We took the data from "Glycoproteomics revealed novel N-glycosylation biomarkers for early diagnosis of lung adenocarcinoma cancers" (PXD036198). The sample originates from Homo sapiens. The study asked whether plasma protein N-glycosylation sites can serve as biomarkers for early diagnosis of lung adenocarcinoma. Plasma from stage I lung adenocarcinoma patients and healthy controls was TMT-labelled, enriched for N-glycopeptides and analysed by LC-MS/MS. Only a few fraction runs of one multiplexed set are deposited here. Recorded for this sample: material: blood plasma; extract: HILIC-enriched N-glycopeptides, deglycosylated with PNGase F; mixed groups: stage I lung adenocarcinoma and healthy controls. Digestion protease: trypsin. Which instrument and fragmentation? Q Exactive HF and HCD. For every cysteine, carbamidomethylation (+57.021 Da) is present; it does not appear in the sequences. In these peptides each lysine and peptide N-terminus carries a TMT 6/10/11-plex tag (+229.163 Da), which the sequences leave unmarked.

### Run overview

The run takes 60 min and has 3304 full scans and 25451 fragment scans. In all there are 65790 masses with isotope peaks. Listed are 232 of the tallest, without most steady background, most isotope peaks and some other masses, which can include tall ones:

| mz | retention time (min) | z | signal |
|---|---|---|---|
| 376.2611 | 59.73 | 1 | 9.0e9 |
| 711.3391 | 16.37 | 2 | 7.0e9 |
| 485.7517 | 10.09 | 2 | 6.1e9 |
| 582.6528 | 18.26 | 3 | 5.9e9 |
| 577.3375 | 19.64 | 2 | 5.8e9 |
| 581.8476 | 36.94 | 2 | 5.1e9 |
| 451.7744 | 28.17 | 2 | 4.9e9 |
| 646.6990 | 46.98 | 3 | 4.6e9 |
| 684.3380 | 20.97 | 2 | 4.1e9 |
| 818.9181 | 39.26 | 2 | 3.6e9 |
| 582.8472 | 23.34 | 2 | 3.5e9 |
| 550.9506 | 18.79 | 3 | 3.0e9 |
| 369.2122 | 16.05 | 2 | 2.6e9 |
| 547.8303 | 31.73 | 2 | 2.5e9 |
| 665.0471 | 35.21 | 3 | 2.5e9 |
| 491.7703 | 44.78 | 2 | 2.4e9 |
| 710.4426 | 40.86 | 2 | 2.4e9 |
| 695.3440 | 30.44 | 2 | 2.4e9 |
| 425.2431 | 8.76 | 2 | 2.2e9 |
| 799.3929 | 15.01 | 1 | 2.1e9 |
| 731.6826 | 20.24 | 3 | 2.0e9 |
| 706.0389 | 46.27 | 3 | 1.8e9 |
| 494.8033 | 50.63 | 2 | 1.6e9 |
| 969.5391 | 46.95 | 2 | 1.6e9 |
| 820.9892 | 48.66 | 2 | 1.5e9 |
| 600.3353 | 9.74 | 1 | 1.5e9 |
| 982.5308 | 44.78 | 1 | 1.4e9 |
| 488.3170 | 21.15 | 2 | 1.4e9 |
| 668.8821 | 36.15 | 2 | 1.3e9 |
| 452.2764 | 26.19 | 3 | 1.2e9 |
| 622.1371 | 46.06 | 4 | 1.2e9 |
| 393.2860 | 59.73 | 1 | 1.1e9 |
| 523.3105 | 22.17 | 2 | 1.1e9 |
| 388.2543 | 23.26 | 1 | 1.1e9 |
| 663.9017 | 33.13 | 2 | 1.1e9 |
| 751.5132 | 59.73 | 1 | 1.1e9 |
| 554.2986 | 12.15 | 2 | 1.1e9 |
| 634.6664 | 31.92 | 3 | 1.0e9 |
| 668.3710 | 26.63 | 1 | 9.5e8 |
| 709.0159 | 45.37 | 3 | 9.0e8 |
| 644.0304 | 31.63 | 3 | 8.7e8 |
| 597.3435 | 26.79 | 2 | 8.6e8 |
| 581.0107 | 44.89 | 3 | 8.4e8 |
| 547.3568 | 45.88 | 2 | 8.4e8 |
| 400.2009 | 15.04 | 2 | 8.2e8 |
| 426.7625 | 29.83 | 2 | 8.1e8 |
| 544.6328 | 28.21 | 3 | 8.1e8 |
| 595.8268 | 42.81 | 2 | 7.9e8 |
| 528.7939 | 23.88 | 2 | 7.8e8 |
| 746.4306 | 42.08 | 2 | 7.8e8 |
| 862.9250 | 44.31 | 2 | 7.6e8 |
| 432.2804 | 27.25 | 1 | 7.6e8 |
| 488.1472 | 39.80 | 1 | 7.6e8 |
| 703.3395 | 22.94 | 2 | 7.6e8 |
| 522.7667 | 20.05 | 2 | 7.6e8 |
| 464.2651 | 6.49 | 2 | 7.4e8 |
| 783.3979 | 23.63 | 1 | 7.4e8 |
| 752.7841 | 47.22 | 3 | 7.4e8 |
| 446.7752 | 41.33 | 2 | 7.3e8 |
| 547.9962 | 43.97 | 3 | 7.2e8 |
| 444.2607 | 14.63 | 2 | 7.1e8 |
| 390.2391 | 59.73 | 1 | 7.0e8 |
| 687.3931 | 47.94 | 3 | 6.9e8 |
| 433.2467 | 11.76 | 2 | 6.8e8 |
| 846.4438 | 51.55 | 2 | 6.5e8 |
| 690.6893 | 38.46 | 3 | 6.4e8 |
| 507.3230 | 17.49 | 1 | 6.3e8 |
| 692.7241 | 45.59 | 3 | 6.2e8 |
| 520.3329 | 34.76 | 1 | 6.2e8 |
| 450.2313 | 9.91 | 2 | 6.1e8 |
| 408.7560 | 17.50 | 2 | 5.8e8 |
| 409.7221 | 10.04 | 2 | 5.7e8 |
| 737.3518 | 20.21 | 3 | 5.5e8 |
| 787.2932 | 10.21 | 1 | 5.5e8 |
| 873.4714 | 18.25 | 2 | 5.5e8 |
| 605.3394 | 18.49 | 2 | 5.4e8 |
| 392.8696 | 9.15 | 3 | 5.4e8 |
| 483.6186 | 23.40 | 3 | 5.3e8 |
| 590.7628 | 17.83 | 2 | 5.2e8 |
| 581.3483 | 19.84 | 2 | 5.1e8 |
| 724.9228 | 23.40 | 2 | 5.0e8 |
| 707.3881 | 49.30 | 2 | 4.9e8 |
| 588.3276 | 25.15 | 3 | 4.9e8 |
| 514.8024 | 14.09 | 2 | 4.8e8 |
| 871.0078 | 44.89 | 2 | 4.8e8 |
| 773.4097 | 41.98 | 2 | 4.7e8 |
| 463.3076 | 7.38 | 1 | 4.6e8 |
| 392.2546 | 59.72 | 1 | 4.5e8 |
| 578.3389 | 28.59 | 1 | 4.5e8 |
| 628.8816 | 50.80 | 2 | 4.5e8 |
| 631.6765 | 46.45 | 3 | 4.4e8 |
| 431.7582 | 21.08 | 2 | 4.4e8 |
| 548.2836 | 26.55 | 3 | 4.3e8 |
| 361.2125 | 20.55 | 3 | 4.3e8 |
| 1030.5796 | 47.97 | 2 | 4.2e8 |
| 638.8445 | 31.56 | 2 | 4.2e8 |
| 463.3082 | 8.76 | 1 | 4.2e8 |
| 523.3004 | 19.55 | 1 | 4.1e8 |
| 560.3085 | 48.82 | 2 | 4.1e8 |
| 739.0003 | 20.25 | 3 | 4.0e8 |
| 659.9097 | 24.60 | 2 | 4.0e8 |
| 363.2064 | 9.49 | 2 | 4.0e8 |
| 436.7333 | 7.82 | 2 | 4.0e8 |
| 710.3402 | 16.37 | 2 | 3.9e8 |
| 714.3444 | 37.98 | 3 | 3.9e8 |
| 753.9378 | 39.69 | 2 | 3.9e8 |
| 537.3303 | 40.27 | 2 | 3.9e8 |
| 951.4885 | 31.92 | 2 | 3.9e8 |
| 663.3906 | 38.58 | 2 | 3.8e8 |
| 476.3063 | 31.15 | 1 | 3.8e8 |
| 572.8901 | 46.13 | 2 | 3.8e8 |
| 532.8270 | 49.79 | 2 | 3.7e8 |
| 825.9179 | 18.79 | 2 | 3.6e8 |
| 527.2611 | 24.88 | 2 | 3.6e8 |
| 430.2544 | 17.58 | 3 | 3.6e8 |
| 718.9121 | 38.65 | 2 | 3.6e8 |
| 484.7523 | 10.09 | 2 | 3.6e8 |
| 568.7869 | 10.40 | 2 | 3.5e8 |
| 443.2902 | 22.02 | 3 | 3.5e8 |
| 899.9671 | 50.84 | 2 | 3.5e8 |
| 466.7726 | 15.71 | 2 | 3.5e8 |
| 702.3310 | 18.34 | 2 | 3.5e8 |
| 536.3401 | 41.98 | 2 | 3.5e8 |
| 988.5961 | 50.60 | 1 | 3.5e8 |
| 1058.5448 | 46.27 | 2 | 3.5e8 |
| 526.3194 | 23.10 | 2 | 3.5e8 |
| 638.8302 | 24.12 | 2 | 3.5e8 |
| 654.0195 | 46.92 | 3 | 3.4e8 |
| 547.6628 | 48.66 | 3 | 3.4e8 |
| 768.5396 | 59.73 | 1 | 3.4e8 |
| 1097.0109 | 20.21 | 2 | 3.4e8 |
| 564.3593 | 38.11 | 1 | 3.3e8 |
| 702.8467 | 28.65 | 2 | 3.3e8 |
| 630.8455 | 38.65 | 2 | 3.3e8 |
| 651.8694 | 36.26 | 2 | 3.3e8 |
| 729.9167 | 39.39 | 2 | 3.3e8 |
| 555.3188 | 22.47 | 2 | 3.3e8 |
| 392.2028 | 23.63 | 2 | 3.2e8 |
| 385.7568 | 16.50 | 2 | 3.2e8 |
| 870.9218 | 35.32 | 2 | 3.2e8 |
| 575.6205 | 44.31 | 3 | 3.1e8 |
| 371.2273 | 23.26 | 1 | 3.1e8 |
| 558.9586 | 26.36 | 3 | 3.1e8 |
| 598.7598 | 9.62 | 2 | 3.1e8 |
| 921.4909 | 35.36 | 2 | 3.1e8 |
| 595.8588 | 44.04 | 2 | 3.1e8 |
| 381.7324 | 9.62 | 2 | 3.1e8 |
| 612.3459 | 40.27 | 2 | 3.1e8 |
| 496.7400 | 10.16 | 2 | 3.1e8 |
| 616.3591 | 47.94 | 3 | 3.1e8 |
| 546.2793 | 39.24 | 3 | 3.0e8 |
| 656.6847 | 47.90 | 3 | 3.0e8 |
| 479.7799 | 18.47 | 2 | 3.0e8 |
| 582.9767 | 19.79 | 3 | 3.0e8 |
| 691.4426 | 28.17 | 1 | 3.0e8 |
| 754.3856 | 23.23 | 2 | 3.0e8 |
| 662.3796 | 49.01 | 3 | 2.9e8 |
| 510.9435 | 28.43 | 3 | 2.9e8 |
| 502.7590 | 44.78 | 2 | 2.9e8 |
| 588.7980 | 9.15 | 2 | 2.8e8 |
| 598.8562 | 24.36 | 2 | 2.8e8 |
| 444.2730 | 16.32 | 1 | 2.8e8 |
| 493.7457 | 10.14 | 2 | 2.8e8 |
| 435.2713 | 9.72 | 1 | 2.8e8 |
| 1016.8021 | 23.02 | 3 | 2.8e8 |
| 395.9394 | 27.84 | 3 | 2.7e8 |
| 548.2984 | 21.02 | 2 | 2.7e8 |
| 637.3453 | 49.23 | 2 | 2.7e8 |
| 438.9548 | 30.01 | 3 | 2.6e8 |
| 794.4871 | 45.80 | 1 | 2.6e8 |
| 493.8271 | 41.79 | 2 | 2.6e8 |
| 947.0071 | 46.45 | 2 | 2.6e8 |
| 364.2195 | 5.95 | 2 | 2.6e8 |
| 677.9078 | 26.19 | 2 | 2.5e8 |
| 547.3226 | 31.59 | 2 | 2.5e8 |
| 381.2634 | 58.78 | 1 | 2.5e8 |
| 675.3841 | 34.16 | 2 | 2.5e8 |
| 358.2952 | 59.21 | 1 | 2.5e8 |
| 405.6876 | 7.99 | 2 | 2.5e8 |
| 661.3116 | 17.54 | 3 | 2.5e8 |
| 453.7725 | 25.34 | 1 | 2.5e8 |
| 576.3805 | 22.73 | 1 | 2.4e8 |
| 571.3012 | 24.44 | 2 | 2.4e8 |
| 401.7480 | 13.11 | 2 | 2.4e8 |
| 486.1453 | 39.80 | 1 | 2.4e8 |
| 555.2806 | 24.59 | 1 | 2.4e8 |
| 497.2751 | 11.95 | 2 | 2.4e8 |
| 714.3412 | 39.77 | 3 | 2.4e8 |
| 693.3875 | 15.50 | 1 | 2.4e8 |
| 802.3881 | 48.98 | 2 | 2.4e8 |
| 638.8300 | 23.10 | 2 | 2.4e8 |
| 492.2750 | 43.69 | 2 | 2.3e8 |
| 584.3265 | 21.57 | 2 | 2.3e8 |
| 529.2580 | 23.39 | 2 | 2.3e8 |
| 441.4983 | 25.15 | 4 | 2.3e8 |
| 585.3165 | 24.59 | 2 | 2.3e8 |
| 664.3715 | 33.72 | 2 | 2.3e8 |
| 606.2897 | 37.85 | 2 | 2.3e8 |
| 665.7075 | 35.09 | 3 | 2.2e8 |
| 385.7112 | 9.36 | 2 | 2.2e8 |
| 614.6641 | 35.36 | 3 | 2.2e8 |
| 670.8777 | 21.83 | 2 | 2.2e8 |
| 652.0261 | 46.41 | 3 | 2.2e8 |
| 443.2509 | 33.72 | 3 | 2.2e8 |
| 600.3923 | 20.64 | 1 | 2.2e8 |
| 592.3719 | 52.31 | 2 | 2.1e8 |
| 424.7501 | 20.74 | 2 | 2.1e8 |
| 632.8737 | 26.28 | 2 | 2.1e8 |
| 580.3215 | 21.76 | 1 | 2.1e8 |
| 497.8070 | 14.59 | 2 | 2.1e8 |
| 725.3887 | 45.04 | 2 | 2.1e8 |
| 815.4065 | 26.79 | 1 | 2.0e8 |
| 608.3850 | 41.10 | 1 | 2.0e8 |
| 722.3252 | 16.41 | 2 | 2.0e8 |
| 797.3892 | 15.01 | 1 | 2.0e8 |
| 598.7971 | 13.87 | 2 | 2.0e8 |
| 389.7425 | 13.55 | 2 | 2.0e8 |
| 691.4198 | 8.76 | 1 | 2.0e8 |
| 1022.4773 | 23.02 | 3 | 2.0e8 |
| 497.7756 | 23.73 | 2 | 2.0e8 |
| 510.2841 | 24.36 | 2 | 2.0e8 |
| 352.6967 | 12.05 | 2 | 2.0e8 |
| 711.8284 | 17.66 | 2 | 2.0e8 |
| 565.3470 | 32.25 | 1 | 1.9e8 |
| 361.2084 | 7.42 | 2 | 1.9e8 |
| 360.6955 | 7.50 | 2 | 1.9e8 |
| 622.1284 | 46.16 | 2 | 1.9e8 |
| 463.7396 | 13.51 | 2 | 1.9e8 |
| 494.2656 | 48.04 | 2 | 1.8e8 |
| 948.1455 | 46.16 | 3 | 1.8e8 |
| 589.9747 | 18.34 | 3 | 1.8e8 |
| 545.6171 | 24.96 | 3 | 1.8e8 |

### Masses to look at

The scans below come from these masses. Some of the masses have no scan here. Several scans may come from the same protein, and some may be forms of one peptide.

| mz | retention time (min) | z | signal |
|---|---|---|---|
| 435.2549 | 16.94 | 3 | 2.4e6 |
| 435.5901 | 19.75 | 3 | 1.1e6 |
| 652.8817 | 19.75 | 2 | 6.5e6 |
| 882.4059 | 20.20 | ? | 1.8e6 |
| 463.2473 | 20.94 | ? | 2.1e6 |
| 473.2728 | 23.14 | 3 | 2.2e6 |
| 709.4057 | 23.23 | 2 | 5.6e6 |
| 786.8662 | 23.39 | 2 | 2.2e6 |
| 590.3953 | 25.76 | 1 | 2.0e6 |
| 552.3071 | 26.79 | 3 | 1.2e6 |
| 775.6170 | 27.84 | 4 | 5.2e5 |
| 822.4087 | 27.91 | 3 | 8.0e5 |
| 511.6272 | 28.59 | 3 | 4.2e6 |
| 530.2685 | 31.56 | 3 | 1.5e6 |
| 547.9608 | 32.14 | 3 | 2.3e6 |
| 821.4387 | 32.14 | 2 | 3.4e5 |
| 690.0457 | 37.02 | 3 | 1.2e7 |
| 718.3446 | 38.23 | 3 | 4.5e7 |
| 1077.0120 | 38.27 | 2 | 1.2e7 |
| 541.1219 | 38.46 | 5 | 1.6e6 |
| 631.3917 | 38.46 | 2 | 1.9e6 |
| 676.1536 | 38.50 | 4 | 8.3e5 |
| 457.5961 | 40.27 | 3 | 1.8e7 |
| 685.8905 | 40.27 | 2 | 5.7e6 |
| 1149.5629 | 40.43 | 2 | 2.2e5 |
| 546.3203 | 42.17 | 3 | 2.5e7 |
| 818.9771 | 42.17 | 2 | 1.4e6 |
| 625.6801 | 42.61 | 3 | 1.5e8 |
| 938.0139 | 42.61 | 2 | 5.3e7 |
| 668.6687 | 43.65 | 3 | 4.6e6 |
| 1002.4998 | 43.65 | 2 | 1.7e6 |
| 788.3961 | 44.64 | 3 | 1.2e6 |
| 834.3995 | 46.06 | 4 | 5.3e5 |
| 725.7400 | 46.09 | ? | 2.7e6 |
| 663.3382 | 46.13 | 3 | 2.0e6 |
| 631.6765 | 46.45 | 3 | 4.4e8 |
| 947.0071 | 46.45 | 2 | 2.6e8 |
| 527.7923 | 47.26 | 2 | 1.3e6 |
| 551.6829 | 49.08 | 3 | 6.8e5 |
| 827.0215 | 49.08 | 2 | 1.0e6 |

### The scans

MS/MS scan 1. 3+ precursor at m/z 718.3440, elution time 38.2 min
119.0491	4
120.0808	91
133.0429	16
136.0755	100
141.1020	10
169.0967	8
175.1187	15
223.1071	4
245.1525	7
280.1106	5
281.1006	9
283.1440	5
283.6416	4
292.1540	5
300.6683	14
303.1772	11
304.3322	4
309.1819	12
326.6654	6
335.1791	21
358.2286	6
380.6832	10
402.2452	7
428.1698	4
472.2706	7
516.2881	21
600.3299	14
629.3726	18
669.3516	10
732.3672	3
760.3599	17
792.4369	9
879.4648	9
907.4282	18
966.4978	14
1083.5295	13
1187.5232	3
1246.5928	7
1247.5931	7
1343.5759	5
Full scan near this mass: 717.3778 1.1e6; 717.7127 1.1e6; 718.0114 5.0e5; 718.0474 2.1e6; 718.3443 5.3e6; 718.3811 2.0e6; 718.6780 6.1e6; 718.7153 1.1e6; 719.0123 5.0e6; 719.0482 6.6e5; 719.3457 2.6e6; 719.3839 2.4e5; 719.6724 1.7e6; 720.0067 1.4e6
Identified fragments: 136.0755 imm(Y), 120.0808 imm(F), 516.2881 y4+, 629.3726 y5+, 907.4282 b5+, 760.3599 b4+, 133.0429 imm(C(cam)), 175.1187 y1+, 966.4978 y8+, 600.3299 b3+, 303.1772 y2+, 792.4369 y6+, 879.4648 y7+, 472.2706 b2+, 402.2452 y3+, 358.2286 b1+, 732.3672 a4+
Sequence: QNQCFYN(+0.98)SSYLNVQR picked at isotope +2
How sure: strong, 85%
Also possible: none of these, very weak, 15%
Source protein: Alpha-1-acid glycoprotein 2 (ORM2, P19652)

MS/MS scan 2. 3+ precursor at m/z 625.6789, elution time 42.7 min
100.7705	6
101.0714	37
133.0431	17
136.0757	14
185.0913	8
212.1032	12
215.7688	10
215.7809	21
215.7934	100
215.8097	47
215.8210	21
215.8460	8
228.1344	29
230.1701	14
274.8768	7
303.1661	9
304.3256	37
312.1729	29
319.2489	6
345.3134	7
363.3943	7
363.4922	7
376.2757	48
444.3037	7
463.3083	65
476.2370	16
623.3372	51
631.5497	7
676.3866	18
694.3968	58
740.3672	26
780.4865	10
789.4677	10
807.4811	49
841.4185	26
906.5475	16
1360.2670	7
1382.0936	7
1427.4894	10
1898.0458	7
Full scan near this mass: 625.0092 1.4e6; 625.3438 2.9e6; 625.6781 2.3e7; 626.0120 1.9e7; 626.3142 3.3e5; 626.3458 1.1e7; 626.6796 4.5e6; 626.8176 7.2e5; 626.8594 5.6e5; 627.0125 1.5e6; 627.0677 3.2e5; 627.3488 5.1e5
Identified fragments: 463.3083 y2+, 694.3968 b4+, 623.3372 y3+, 807.4811 b5+, 376.2757 y1+, 101.0714 imm(Q), 228.1344 internal VQ, 312.1729 y3++, 676.3866 b4-H2O+, 133.0431 imm(C(cam)), 906.5475 b6+, 230.1701 intact tag, 136.0757 imm(Y), 789.4677 b5-H2O+, 303.1661 y3-H2O++, 444.3037 b2+
Sequence: ITYSIVQTN(+0.98)CSK picked at isotope +2
How sure: moderate, 80%
Also possible: ITYSIVQ(+0.98)TNCSK picked at isotope +2, very weak, 10%; none of these, very weak, 10%
Source protein: Kininogen-1 (KNG1, P01042)

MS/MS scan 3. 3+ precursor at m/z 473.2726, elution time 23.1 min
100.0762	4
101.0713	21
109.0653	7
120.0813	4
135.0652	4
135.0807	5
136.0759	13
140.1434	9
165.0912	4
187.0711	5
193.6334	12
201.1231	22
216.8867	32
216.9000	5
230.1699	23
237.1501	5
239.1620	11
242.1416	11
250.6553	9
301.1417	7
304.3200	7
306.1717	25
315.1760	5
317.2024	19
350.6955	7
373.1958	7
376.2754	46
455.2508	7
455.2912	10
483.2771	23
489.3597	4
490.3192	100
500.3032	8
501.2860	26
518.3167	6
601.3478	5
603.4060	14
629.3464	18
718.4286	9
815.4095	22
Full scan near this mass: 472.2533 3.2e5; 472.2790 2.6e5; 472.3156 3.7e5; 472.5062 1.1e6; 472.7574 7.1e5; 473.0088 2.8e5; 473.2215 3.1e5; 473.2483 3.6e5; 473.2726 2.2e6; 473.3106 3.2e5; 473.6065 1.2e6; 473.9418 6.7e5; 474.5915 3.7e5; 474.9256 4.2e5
Identified fragments: 490.3192 y2+, 376.2754 y1+, 501.2860 b3+, 483.2771 b3-H2O+, 230.1699 intact tag, 815.4095 b6+, 101.0713 imm(Q), 317.2024 b1+, 629.3464 b4+, 603.4060 y3+, 718.4286 y4+, 187.0711 internal AD, 237.1501 y2-NH3++, 601.3478 a4+
Sequence: SPSQADINK
How sure: very strong, 99%
Source protein: Apolipoprotein B-100 (APOB, P04114)

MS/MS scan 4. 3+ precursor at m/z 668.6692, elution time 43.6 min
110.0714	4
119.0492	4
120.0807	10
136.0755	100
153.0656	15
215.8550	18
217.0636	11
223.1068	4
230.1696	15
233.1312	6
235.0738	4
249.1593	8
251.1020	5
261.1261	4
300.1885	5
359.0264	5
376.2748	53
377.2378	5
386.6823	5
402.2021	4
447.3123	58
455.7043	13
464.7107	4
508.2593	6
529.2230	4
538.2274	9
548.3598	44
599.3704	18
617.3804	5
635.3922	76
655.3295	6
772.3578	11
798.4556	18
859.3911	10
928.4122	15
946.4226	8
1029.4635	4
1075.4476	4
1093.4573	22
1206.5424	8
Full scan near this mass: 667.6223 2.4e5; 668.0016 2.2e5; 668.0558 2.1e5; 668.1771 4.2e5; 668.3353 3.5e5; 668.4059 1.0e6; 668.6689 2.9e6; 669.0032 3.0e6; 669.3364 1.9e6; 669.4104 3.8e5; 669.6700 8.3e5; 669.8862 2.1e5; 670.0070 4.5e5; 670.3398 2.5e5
Identified fragments: 136.0755 imm(Y), 635.3922 y4+, 447.3123 y2+, 376.2748 y1+, 548.3598 y3+, 798.4556 y5+, 230.1696 intact tag, 217.0636 internal SM(+15.99)-H2O, 120.0807 imm(F), 655.3295 b3+, 233.1312 internal M(+15.99)L-CO, 508.2593 b2+, 251.1020 internal YS, 617.3804 y4-H2O+, 235.0738 internal SM(+15.99), 223.1068 internal YS-CO, 261.1261 internal M(+15.99)L
Sequence: YDFN(+0.98)SSM(+15.99)LYSTAK picked at isotope +2
How sure: strong, 85%
Also possible: none of these, very weak, 15%
Source protein: Apolipoprotein B-100 (APOB, P04114)

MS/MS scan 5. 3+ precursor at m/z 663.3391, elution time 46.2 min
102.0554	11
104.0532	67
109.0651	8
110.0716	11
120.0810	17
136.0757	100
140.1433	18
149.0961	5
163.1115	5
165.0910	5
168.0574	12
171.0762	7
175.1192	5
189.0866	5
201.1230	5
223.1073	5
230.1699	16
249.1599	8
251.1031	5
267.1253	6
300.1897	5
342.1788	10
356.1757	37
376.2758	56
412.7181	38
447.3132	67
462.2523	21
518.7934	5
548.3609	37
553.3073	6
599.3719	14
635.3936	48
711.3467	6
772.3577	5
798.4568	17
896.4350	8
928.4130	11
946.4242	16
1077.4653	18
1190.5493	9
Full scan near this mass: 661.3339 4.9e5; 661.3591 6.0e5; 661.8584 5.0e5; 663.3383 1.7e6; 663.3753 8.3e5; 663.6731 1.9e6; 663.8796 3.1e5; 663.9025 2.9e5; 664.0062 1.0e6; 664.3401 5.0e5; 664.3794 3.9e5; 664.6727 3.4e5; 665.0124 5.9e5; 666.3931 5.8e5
Identified fragments: 136.0757 imm(Y), 104.0532 imm(M), 447.3132 y2+, 376.2758 y1+, 635.3936 y4+, 548.3609 y3+, 120.0810 imm(F), 798.4568 y5+, 230.1699 intact tag, 171.0762 internal ST-H2O, 223.1073 internal YS-CO, 189.0866 internal ST, 251.1031 internal YS
Sequence: YDFN(+0.98)SSMLYSTAK picked at isotope +2
How sure: weak, 55%
Also possible: YDFNSSMLYSTAK picked at isotope +3, very weak, 5%; none of these, weak, 40%
Source protein: Apolipoprotein B-100 (APOB, P04114), if the peptide is right

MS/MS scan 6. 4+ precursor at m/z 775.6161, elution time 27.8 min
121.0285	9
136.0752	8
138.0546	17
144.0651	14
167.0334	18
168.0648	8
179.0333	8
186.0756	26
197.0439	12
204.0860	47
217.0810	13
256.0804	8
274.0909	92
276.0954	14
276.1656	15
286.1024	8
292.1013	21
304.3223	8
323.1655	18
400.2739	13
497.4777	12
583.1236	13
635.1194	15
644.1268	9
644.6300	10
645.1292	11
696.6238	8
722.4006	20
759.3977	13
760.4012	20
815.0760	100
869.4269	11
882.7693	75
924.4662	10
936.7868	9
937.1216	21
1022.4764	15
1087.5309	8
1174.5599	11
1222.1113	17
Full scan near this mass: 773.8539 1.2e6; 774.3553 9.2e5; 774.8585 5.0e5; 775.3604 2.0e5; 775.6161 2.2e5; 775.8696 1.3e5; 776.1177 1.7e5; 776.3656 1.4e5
Identified fragments: no ion series assigned
Sequence: none found

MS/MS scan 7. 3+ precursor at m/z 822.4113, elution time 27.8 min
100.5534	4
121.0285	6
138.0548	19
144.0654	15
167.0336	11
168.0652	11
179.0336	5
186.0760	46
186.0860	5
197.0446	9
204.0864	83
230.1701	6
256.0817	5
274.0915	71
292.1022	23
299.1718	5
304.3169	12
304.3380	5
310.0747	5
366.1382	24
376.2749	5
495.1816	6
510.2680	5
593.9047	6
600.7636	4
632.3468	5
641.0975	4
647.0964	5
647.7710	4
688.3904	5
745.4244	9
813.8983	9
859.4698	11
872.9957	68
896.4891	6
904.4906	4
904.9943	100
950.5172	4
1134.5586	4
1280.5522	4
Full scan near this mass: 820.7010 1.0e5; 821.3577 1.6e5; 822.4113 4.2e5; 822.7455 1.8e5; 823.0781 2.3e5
Identified fragments: no ion series assigned
Sequence: not identified

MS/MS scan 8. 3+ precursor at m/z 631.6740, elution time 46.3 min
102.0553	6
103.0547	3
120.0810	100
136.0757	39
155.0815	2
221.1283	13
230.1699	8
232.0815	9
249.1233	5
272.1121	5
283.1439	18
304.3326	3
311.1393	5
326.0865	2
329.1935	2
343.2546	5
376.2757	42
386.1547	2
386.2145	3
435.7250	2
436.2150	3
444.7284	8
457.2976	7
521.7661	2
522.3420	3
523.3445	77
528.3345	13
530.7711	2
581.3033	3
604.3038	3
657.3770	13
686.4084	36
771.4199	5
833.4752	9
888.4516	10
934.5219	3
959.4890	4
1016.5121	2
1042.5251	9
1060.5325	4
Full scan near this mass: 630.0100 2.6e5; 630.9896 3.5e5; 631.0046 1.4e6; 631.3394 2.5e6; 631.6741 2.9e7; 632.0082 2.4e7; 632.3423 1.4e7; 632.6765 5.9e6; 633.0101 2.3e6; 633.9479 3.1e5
Identified fragments: 120.0810 imm(F), 523.3445 y2+, 376.2757 y1+, 136.0757 imm(Y), 686.4084 y3+, 283.1439 internal FY-CO, 528.3345 b3+, 657.3770 b4+, 221.1283 internal TF-CO, 833.4752 y4+, 230.1699 intact tag, 457.2976 b2+, 102.0553 imm(E), 771.4199 b5+, 311.1393 internal FY, 343.2546 b1+, 249.1233 internal TF, 934.5219 y5+
Sequence: LNAENN(+0.98)ATFYFK picked at isotope +2
How sure: moderate, 80%
Also possible: LNAENNATFYFK picked at isotope +3, very weak, 10%
Source protein: Kininogen-1 (KNG1, P01042)

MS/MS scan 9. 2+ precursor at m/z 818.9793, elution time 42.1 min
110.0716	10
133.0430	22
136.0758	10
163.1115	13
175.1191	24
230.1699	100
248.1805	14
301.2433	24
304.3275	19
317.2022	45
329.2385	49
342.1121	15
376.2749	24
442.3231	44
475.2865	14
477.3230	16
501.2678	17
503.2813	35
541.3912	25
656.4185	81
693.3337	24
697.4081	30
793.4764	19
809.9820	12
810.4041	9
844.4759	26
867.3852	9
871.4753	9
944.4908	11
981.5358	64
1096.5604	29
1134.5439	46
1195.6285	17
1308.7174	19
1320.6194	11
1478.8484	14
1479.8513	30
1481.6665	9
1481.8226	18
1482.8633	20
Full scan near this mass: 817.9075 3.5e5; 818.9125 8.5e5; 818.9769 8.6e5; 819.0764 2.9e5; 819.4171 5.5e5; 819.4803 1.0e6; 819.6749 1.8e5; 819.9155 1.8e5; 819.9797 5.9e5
Identified fragments: 230.1699 intact tag, 656.4185 b4+, 981.5358 y6+, 329.2385 b1+, 442.3231 b2+, 697.4081 y4+, 1096.5604 y7+, 844.4759 y5+, 541.3912 b3+, 376.2749 y1+, 301.2433 a1+, 1308.7174 y9+, 793.4764 b5+, 1195.6285 y8+, 477.3230 y2+, 136.0758 imm(Y), 110.0716 imm(H)
Sequence: VLVDHFGYTK
How sure: very strong, 99%
Source protein: Apolipoprotein B-100 (APOB, P04114)

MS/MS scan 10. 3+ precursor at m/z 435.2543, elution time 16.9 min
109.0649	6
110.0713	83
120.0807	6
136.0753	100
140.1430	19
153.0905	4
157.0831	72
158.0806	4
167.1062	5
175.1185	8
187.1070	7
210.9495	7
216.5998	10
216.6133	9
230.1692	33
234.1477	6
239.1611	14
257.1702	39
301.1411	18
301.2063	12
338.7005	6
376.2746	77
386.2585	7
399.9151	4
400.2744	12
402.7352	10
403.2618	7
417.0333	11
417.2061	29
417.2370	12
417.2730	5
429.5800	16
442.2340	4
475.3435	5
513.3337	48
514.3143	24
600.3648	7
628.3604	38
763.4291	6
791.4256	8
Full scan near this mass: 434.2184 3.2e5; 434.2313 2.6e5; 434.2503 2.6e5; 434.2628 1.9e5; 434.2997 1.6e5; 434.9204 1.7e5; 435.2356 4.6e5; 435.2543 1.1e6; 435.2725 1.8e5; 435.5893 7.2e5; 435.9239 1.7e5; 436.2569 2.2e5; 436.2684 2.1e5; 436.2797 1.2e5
Identified fragments: 136.0753 imm(Y), 110.0713 imm(H), 376.2746 y1+, 513.3337 y2+, 257.1702 y2++, 628.3604 b4+, 230.1692 intact tag, 514.3143 b3+, 429.5800 prec-NH3+++, 400.2744 b2+, 301.2063 b1+, 791.4256 b5+, 600.3648 a4+, 763.4291 a5+, 338.7005 y3++
Sequence: AVNNYHK
How sure: very strong, 99%
Source protein: Apolipoprotein B-100 (APOB, P04114)

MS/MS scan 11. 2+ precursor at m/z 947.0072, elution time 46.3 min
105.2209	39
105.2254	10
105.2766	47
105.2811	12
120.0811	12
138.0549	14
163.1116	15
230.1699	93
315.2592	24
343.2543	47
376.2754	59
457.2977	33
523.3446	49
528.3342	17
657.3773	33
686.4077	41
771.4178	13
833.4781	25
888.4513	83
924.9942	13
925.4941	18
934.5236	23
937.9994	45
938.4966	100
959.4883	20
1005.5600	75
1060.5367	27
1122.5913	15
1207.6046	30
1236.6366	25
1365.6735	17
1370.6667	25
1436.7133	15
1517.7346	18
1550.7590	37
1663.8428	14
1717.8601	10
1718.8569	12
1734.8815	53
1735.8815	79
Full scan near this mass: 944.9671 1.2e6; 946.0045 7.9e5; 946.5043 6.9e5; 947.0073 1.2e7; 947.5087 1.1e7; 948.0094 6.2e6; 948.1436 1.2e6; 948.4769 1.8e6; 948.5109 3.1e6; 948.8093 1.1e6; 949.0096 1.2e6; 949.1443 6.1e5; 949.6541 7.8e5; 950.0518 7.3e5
Identified fragments: 230.1699 intact tag, 1005.5600 y6+, 376.2754 y1+, 523.3446 y2+, 343.2543 b1+, 686.4077 y3+, 457.2977 b2+, 657.3773 b4+, 833.4781 y4+, 315.2592 a1+, 934.5236 y5+, 528.3342 b3+, 771.4178 b5+, 120.0811 imm(F)
Sequence: LNAENN(+0.98)ATFYFK picked at isotope +2
How sure: strong, 85%
Also possible: none of these, very weak, 15%
Source protein: Kininogen-1 (KNG1, P01042)

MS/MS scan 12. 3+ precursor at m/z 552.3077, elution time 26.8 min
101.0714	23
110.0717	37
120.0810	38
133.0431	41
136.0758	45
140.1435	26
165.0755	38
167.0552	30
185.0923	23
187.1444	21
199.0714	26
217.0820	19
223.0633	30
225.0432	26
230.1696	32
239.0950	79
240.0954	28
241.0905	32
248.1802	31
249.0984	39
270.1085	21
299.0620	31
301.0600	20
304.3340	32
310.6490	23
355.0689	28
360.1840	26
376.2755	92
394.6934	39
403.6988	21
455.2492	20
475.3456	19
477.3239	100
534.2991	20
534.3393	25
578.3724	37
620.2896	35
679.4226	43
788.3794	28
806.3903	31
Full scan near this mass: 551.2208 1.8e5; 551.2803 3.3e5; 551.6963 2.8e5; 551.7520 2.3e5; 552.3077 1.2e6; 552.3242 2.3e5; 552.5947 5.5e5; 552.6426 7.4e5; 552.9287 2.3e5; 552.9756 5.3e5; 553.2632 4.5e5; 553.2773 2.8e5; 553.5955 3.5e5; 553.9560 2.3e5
Identified fragments: 477.3239 y2+, 376.2755 y1+, 679.4226 y4+, 578.3724 y3+, 620.2896 b3+, 230.1696 intact tag, 806.3903 b5+, 788.3794 b5-H2O+
Sequence: NM(+15.99)EVSVATTTK
How sure: very strong, 99%
Source protein: Apolipoprotein B-100 (APOB, P04114)

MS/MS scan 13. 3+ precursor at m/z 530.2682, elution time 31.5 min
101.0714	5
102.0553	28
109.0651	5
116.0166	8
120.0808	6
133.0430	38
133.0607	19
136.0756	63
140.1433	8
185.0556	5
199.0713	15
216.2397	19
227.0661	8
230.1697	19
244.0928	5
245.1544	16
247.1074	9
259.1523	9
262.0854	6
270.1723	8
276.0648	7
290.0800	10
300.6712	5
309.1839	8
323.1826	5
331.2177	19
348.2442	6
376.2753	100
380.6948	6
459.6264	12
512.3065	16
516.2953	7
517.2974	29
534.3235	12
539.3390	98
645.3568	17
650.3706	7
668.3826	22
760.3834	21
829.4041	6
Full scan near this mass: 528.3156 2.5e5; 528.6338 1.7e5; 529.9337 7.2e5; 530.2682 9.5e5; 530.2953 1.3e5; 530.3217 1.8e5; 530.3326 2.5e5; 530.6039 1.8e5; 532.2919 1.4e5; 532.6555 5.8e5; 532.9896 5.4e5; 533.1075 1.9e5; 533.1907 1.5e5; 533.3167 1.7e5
Identified fragments: 376.2753 y1+, 539.3390 y2+, 136.0756 imm(Y), 133.0430 imm(C(cam)), 517.2974 b2+, 102.0553 imm(E), 668.3826 y3+, 760.3834 b4+, 230.1697 intact tag, 331.2177 b1+, 645.3568 b3+, 290.0800 internal CE, 270.1723 y2++, 650.3706 y3-H2O+, 276.0648 internal DC, 262.0854 internal CE-CO, 101.0714 imm(Q), 244.0928 internal QD
Sequence: TWQDCEYK picked at isotope +1
How sure: very strong, 99%
Source protein: Kininogen-1 (KNG1, P01042)

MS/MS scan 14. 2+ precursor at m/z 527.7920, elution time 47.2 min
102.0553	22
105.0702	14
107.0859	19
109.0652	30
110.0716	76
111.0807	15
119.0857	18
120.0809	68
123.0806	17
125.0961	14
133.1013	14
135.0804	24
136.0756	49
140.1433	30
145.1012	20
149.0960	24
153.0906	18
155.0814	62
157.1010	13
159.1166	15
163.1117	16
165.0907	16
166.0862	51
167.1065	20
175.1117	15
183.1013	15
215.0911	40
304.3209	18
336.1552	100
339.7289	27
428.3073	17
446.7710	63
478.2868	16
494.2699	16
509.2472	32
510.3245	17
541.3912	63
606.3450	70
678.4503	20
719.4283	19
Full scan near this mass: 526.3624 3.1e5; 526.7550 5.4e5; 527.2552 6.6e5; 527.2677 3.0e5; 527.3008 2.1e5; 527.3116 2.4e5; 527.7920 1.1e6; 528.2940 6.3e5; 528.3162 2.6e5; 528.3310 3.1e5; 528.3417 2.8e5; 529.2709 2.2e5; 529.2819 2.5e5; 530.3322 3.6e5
Identified fragments: 336.1552 y3+, 606.3450 b3+, 120.0809 imm(F), 136.0756 imm(Y), 719.4283 b4+, 478.2868 b2+
Sequence: TFQIPGY
How sure: moderate, 65%
Also possible: none of these, very weak, 35%
Source protein: Apolipoprotein B-100 (APOB, P04114), if the peptide is right

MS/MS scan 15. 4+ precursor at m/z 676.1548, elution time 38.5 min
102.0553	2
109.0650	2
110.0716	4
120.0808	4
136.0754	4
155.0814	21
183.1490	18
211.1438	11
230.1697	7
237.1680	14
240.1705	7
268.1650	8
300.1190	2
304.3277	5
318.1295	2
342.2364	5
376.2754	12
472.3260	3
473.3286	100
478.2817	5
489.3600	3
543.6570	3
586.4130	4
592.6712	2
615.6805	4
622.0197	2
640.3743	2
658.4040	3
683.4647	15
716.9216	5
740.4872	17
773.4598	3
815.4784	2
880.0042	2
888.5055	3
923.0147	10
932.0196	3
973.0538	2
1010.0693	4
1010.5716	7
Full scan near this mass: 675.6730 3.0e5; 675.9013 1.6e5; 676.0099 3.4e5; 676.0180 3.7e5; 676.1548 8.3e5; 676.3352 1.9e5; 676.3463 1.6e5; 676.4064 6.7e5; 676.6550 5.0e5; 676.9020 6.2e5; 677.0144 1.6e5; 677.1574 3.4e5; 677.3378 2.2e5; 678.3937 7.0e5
Identified fragments: 473.3286 y2+, 155.0814 internal GP, 183.1490 internal PL-CO, 740.4872 y5+, 683.4647 y4+, 237.1680 y2++, 376.2754 y1+, 211.1438 internal PL, 923.0147 y15-NH3++, 268.1650 internal GPL, 230.1697 intact tag, 342.2364 y4++, 110.0716 imm(H), 586.4130 y3+, 658.4040 b7++, 300.1190 internal TES-H2O, 102.0553 imm(E), 318.1295 internal TES
Sequence: KLHINHNNLTESVGPLPK picked at isotope +3
How sure: moderate, 70%
Also possible: KLHINHNN(+0.98)LTESVGPLPK picked at isotope +2, very weak, 15%; none of these, very weak, 15%
Source protein: Lumican (LUM, P51884)

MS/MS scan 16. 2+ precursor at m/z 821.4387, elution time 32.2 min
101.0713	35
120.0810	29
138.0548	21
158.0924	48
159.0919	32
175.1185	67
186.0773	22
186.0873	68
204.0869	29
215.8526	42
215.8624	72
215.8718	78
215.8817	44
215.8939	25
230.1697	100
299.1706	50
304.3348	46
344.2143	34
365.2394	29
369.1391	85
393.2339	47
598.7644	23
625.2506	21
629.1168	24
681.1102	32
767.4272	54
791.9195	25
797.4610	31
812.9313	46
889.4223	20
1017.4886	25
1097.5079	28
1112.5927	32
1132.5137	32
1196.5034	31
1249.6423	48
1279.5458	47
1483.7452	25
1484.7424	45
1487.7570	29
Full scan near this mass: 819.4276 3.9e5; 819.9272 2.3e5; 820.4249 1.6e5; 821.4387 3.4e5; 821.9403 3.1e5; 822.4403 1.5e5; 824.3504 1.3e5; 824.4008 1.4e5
Identified fragments: 230.1697 intact tag, 175.1185 y1+, 158.0924 y1-NH3+, 1249.6423 y10+, 393.2339 b1+, 812.9313 prec-NH3++, 159.0919 imm(W), 1112.5927 y9+, 797.4610 y7+, 365.2394 a1+
Sequence: YHWEHTGLTLR
How sure: strong, 90%
Source protein: Apolipoprotein B-100 (APOB, P04114)

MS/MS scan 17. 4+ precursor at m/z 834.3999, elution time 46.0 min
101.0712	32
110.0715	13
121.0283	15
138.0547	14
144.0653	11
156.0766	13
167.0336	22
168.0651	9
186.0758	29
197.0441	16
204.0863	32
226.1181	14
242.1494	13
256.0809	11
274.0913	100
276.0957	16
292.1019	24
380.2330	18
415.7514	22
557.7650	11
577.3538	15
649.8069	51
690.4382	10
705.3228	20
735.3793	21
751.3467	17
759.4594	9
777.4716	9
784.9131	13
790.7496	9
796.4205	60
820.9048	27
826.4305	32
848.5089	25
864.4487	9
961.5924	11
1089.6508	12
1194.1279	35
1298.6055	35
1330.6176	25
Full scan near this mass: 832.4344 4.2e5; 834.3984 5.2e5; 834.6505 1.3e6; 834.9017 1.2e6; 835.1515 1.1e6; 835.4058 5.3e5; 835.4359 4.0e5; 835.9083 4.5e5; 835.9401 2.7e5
Identified fragments: no ion series assigned
Sequence: unknown

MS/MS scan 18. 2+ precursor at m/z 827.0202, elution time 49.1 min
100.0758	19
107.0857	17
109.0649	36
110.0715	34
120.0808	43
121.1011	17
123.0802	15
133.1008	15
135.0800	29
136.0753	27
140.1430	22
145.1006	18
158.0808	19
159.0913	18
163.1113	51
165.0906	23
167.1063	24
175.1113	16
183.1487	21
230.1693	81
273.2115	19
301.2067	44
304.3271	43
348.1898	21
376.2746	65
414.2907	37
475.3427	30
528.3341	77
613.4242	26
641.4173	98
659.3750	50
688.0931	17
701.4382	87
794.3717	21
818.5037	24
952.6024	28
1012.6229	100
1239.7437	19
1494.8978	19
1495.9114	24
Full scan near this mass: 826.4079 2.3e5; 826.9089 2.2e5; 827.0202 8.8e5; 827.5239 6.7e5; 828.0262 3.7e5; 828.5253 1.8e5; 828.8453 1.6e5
Identified fragments: 1012.6229 y7+, 641.4173 b4+, 701.4382 y4+, 230.1693 intact tag, 528.3341 b3+, 376.2746 y1+, 301.2067 b1+, 414.2907 b2+, 475.3427 y2+, 952.6024 b7+, 613.4242 a4+, 818.5037 prec-NH3++, 1239.7437 y9+, 273.2115 a1+
Sequence: ALNLPTLPEVK
How sure: very strong, 99%
Source protein: Apolipoprotein B-100 (APOB, P04114)

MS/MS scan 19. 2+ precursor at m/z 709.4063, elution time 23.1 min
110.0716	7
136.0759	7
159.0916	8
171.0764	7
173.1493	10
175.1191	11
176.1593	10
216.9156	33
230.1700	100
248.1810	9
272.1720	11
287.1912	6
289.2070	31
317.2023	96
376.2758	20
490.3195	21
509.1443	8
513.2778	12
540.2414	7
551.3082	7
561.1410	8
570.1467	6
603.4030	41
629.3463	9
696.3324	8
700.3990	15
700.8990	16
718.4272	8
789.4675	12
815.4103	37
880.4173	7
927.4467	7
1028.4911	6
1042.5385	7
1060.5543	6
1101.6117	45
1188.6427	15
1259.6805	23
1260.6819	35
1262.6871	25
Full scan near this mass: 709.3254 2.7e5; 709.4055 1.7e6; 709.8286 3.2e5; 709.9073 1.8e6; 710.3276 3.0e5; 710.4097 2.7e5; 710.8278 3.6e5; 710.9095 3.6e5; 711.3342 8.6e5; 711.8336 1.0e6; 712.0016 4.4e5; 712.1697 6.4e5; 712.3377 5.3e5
The same neutral mass as scan 3, at another charge and at about the same time. Recurring here: scan 3's b1+, b4+, b6+, y1+, y2+, y3+ and y4+.
Identified fragments: 230.1700 intact tag, 317.2023 b1+, 1101.6117 y8+, 603.4030 y3+, 815.4103 b6+, 289.2070 a1+, 490.3195 y2+, 376.2758 y1+, 700.8990 prec-NH3++, 700.3990 prec-H2O++, 789.4675 y5+, 629.3463 b4+, 718.4272 y4+, 551.3082 y8++, 1042.5385 b8+
Sequence: SPSQADINK
How sure: very strong, 99%
Source protein: Apolipoprotein B-100 (APOB, P04114)

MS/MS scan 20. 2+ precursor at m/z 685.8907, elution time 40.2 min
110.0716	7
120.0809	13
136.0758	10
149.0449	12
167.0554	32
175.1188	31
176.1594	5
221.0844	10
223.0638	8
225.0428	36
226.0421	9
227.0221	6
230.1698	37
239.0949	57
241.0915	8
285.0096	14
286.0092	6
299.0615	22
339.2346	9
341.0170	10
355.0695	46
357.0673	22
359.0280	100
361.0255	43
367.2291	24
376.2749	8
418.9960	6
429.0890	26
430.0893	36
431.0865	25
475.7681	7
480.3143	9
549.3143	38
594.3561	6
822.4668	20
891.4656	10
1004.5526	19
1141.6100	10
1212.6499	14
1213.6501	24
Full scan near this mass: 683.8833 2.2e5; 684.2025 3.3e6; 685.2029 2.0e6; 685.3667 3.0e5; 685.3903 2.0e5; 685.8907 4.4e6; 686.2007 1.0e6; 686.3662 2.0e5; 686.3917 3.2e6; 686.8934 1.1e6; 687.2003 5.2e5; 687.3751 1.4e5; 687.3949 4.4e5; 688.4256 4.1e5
Identified fragments: 549.3143 y4+, 230.1698 intact tag, 175.1188 y1+, 367.2291 b1+, 822.4668 b5+, 1004.5526 y8+, 120.0809 imm(F), 891.4656 y7+, 480.3143 b2+, 339.2346 a1+, 110.0716 imm(H), 475.7681 b6++, 594.3561 b3+
Sequence: HINIDQFVR
How sure: very strong, 99%
Source protein: Apolipoprotein B-100 (APOB, P04114)

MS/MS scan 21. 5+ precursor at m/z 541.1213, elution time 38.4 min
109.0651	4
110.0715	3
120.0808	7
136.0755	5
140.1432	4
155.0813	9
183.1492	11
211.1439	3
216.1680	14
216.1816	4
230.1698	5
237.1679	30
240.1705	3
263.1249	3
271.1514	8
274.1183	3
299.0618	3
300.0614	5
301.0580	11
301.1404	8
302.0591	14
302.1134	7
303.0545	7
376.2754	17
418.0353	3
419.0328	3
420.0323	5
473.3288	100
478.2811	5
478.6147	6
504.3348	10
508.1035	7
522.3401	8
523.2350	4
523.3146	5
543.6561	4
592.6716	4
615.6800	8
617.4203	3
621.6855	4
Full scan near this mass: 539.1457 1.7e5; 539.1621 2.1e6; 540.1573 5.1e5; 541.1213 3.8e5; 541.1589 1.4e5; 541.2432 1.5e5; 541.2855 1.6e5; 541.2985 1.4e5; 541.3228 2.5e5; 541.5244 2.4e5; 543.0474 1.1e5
Identified fragments: no ion series assigned
Sequence: none found

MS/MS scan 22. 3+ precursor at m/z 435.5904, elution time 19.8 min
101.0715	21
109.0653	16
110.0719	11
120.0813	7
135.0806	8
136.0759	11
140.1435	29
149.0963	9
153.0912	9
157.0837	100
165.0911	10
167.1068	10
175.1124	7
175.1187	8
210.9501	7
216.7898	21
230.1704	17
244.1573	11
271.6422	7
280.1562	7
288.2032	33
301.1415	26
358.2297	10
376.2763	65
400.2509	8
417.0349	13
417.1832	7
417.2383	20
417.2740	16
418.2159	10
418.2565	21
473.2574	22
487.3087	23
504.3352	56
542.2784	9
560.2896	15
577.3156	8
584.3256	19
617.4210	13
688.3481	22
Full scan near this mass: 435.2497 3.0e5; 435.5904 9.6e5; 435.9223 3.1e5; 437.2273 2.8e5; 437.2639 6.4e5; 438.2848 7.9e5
Identified fragments: 376.2763 y1+, 504.3352 y2+, 487.3087 y2-NH3+, 473.2574 b2+, 688.3481 b4+, 101.0715 imm(Q), 230.1704 intact tag, 560.2896 b3+, 617.4210 y3+, 244.1573 y2-NH3++, 358.2297 b1+, 542.2784 b3-H2O+
Sequence: QDSQLQK
How sure: very strong, 99%
Source protein: Zinc-alpha-2-glycoprotein (AZGP1, P25311)

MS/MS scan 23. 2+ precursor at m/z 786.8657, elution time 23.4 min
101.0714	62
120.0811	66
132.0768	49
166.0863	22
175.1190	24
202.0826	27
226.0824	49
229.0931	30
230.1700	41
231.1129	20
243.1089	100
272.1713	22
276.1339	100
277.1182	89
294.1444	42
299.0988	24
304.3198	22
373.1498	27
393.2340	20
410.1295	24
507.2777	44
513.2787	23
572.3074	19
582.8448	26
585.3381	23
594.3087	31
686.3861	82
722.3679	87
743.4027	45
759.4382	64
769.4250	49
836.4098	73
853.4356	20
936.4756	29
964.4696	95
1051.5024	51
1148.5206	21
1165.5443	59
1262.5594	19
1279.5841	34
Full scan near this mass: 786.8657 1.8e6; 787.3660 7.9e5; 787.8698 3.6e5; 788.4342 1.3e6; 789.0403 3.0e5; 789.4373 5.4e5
Identified fragments: 243.1089 internal QN, 276.1339 y2-H2O+, 964.4696 b6+, 277.1182 y2-NH3+, 722.3679 b4+, 836.4098 b5+, 120.0811 imm(F), 101.0714 imm(Q), 1165.5443 b8+, 1051.5024 b7+, 507.2777 b2+, 294.1444 y2+, 230.1700 intact tag, 1279.5841 b9+, 594.3087 b3+, 229.0931 internal NN, 936.4756 a6+, 202.0826 internal NS, 166.0863 y1+, 1148.5206 b8-NH3+, 393.2340 b1+, 1262.5594 b9-NH3+
Sequence: YNSQNQSNNQF
How sure: very strong, 99%
Source protein: Kininogen-1 (KNG1, P01042)

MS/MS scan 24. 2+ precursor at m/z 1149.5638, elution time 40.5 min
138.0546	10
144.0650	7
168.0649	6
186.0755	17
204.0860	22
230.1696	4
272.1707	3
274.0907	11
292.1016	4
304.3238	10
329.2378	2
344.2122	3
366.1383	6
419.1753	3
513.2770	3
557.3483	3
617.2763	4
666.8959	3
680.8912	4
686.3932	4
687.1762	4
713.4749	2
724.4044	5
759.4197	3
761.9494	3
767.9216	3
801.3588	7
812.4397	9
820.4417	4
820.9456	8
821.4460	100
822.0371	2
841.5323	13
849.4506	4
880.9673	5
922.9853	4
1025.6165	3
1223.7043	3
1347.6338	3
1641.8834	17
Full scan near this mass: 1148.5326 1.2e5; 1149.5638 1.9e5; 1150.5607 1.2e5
Identified fragments: 230.1696 intact tag, 686.3932 b4+, 849.4506 b5+, 557.3483 b3+
Sequence: DIVEYYNDSNGSHVLQGR picked at isotope +3
How sure: very weak, 35%
Also possible: DIVEYYNDSN(+0.98)GSHVLQGR picked at isotope +2, very weak, 15%; none of these, weak, 50%
Source protein: Zinc-alpha-2-glycoprotein (AZGP1, P25311), if the peptide is right

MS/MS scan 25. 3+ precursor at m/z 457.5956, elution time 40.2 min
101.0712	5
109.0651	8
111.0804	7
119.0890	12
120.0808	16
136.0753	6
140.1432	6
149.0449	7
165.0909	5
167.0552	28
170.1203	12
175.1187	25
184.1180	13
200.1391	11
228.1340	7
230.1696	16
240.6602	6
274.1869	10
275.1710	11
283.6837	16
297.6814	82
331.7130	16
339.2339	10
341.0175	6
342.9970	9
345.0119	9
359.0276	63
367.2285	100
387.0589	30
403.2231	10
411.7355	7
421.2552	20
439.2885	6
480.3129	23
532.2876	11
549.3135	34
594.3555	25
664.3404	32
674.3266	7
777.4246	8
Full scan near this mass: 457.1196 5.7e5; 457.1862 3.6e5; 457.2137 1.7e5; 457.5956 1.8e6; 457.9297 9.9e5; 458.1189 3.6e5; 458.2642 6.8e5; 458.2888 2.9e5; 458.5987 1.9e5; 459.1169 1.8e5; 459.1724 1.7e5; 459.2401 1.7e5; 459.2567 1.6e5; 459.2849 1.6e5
Same neutral mass as scan 20, at another charge and at about the same time. Recurring here: that scan's b1+, b2+, b3+, y1+ and y4+.
Identified fragments: 367.2285 b1+, 297.6814 b3++, 549.3135 y4+, 664.3404 y5+, 594.3555 b3+, 175.1187 y1+, 480.3129 b2+, 421.2552 y3+, 230.1696 intact tag, 120.0808 imm(F), 184.1180 b1++, 200.1391 internal IN-CO, 532.2876 y4-NH3+, 274.1869 y2+, 403.2231 b5-NH3++, 339.2339 a1+, 777.4246 y6+, 411.7355 b5++, 228.1340 internal IN, 240.6602 b2++, 101.0712 imm(Q)
Sequence: HINIDQFVR
How sure: very strong, 99%
Source protein: Apolipoprotein B-100 (APOB, P04114)

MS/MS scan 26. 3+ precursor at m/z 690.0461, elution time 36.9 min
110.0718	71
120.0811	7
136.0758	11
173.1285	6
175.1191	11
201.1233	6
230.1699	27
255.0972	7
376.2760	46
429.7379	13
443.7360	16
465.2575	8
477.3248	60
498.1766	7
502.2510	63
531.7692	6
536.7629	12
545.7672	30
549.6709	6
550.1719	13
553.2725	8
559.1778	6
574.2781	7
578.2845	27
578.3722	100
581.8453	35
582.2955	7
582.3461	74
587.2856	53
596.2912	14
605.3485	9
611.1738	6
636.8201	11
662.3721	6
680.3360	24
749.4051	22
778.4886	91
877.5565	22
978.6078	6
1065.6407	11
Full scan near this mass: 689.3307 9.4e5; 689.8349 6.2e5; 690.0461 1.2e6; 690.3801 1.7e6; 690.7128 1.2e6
Identified fragments: 578.3722 y3+, 778.4886 y5+, 110.0718 imm(H), 477.3248 y2+, 376.2760 y1+, 230.1699 intact tag, 877.5565 y6+, 749.4051 b5+, 443.7360 b6++, 1065.6407 y8+, 605.3485 b3+, 120.0811 imm(F), 662.3721 b4+, 173.1285 internal TV-CO, 978.6078 y7+, 201.1233 internal TV
Sequence: FVEGSHN(+0.98)STVSLTTK picked at isotope +2
How sure: strong, 85%
Also possible: FVEGSHNSTVSLTTK picked at isotope +3, very weak, 5%
Source protein: Apolipoprotein B-100 (APOB, P04114)

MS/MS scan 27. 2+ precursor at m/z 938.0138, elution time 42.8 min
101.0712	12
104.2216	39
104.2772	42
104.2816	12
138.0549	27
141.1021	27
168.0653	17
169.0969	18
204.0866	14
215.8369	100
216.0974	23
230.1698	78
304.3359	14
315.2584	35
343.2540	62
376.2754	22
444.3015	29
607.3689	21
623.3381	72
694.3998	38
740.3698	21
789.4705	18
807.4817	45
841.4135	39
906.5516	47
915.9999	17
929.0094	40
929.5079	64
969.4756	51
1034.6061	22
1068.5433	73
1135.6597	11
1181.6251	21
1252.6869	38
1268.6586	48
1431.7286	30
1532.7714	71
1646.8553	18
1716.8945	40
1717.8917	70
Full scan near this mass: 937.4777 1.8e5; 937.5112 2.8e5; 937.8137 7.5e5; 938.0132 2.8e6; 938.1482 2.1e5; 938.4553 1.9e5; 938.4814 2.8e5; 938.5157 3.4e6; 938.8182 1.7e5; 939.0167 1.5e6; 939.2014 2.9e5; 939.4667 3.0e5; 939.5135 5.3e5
Identified fragments: 230.1698 intact tag, 623.3381 y3+, 343.2540 b1+, 906.5516 b6+, 807.4817 b5+, 694.3998 b4+, 315.2584 a1+, 444.3015 b2+, 1034.6061 b7+, 376.2754 y1+, 607.3689 b3+, 789.4705 b5-H2O+, 101.0712 imm(Q), 1135.6597 b8+
Sequence: ITYSIVQTN(+0.98)CSK picked at isotope +2
How sure: strong, 85%
Also possible: none of these, very weak, 15%
Source protein: Kininogen-1 (KNG1, P01042)

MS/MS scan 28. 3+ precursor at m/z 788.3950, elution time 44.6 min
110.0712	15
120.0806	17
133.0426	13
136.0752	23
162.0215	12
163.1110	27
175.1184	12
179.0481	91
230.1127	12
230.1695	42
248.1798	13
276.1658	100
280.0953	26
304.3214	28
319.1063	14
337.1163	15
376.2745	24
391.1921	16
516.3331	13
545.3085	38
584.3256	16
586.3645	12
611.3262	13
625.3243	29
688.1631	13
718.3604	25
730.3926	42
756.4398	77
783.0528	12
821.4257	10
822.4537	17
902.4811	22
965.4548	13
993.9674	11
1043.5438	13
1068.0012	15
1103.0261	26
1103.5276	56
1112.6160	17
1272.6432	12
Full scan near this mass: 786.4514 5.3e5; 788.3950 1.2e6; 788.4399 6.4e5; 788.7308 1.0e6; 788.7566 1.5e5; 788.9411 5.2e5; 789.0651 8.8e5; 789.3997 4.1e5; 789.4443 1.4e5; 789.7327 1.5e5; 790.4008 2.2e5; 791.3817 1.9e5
Identified fragments: 230.1695 intact tag, 376.2745 y1+, 120.0806 imm(F), 584.3256 y8++, 133.0426 imm(C(cam)), 965.4548 b6+
Sequence: FGCEIENN(+0.98)RSSGAFWK picked at isotope +2
How sure: very weak, 30%
Also possible: FGCEIEN(+0.98)NRSSGAFWK picked at isotope +2, very weak, 5%; none of these, moderate, 65%
Source protein: Zinc-alpha-2-glycoprotein (AZGP1, P25311), if the peptide is right

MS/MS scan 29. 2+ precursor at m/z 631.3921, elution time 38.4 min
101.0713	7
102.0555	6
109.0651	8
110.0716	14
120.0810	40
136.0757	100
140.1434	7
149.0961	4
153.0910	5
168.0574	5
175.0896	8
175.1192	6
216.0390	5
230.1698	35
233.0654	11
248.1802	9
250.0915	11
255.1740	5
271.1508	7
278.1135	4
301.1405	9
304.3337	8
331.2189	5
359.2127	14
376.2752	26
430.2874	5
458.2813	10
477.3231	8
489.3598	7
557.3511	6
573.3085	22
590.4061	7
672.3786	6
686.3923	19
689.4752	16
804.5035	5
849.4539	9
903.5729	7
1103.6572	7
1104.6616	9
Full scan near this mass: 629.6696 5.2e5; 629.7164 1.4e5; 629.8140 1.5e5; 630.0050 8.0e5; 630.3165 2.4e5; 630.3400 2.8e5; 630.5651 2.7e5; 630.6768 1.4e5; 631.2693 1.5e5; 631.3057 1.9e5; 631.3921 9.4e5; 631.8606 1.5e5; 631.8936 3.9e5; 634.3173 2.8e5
Identified fragments: 230.1698 intact tag, 376.2752 y1+, 573.3085 b3+, 689.4752 y4+, 359.2127 b1+, 458.2813 b2+, 477.3231 y2+, 590.4061 y3+, 903.5729 y6+, 102.0555 imm(E), 672.3786 b4+, 804.5035 y5+, 331.2189 a1+, 430.2874 a2+
Sequence: EVDVLTK
How sure: very strong, 99%
Source protein: Apolipoprotein B-100 (APOB, P04114)

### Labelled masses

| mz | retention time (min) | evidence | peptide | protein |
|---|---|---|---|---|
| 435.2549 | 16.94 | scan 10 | AVNNYHK | APOB |
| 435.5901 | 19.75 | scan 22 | QDSQLQK | AZGP1 |
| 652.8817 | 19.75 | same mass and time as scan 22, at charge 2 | QDSQLQK | AZGP1 |
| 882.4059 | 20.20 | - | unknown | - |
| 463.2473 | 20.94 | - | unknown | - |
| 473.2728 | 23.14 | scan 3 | SPSQADINK | APOB |
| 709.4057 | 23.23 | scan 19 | SPSQADINK | APOB |
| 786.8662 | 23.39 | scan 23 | YNSQNQSNNQF | KNG1 |
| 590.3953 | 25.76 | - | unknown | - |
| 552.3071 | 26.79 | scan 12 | NM(+15.99)EVSVATTTK | APOB |
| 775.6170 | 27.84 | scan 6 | unknown | - |
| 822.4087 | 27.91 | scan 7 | unknown | - |
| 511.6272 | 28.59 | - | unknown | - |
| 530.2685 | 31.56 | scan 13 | TWQDCEYK picked at isotope +1 | KNG1 |
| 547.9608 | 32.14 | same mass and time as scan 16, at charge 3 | YHWEHTGLTLR | APOB |
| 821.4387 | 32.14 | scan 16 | YHWEHTGLTLR | APOB |
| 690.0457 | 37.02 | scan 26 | FVEGSHN(+0.98)STVSLTTK picked at isotope +2 | APOB |
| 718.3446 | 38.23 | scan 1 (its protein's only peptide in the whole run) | QNQCFYN(+0.98)SSYLNVQR picked at isotope +2 | ORM2 (rests on one peptide) |
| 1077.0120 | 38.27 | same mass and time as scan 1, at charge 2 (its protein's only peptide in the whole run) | QNQCFYN(+0.98)SSYLNVQR picked at isotope +2 | ORM2 (rests on one peptide) |
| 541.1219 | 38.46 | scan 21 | unknown | - |
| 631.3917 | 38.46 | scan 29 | EVDVLTK | APOB |
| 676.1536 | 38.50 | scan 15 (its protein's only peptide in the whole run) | KLHINHNNLTESVGPLPK picked at isotope +3 (uncertain) | LUM (rests on one peptide) |
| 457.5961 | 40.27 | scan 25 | HINIDQFVR | APOB |
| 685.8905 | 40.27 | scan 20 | HINIDQFVR | APOB |
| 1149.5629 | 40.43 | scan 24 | DIVEYYNDSNGSHVLQGR picked at isotope +3 (only a guess) | AZGP1, if the peptide is right |
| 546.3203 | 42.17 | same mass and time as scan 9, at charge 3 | VLVDHFGYTK | APOB |
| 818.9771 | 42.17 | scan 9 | VLVDHFGYTK | APOB |
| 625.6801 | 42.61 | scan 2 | ITYSIVQTN(+0.98)CSK picked at isotope +2 (uncertain) | KNG1 |
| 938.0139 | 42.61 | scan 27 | ITYSIVQTN(+0.98)CSK picked at isotope +2 | KNG1 |
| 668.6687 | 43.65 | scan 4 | YDFN(+0.98)SSM(+15.99)LYSTAK picked at isotope +2 | APOB |
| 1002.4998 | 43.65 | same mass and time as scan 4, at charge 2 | YDFN(+0.98)SSM(+15.99)LYSTAK picked at isotope +2 | APOB |
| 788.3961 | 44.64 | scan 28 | FGCEIENN(+0.98)RSSGAFWK picked at isotope +2 (only a guess) | AZGP1, if the peptide is right |
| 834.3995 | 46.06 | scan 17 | unknown | - |
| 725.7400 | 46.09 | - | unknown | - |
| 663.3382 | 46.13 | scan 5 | YDFN(+0.98)SSMLYSTAK picked at isotope +2 (uncertain) | APOB, if the peptide is right |
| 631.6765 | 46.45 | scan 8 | LNAENN(+0.98)ATFYFK picked at isotope +2 (uncertain) | KNG1 |
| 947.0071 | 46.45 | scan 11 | LNAENN(+0.98)ATFYFK picked at isotope +2 | KNG1 |
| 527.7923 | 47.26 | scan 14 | TFQIPGY (uncertain) | APOB, if the peptide is right |
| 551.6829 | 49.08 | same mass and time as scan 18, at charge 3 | ALNLPTLPEVK | APOB |
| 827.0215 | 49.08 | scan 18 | ALNLPTLPEVK | APOB |

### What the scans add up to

- Scans 2, 8, 11, 13, 23 and 27: 4 peptides of Kininogen-1 (KNG1, P01042). These scans cover residues 44-54, 90-97, 197-208 and 289-300 of its 644 residues.
- Scans 3, 4, 9, 10, 12, 16, 18, 19, 20, 25, 26 and 29: 10 peptides of Apolipoprotein B-100 (APOB, P04114). These scans cover residues 448-454, 568-576, 733-742, 2101-2109, 3405-3430, 3462-3474, 3780-3790, 3793-3799 and 4088-4098 of its 4563 residues. Scans 5 and 14 may belong here too.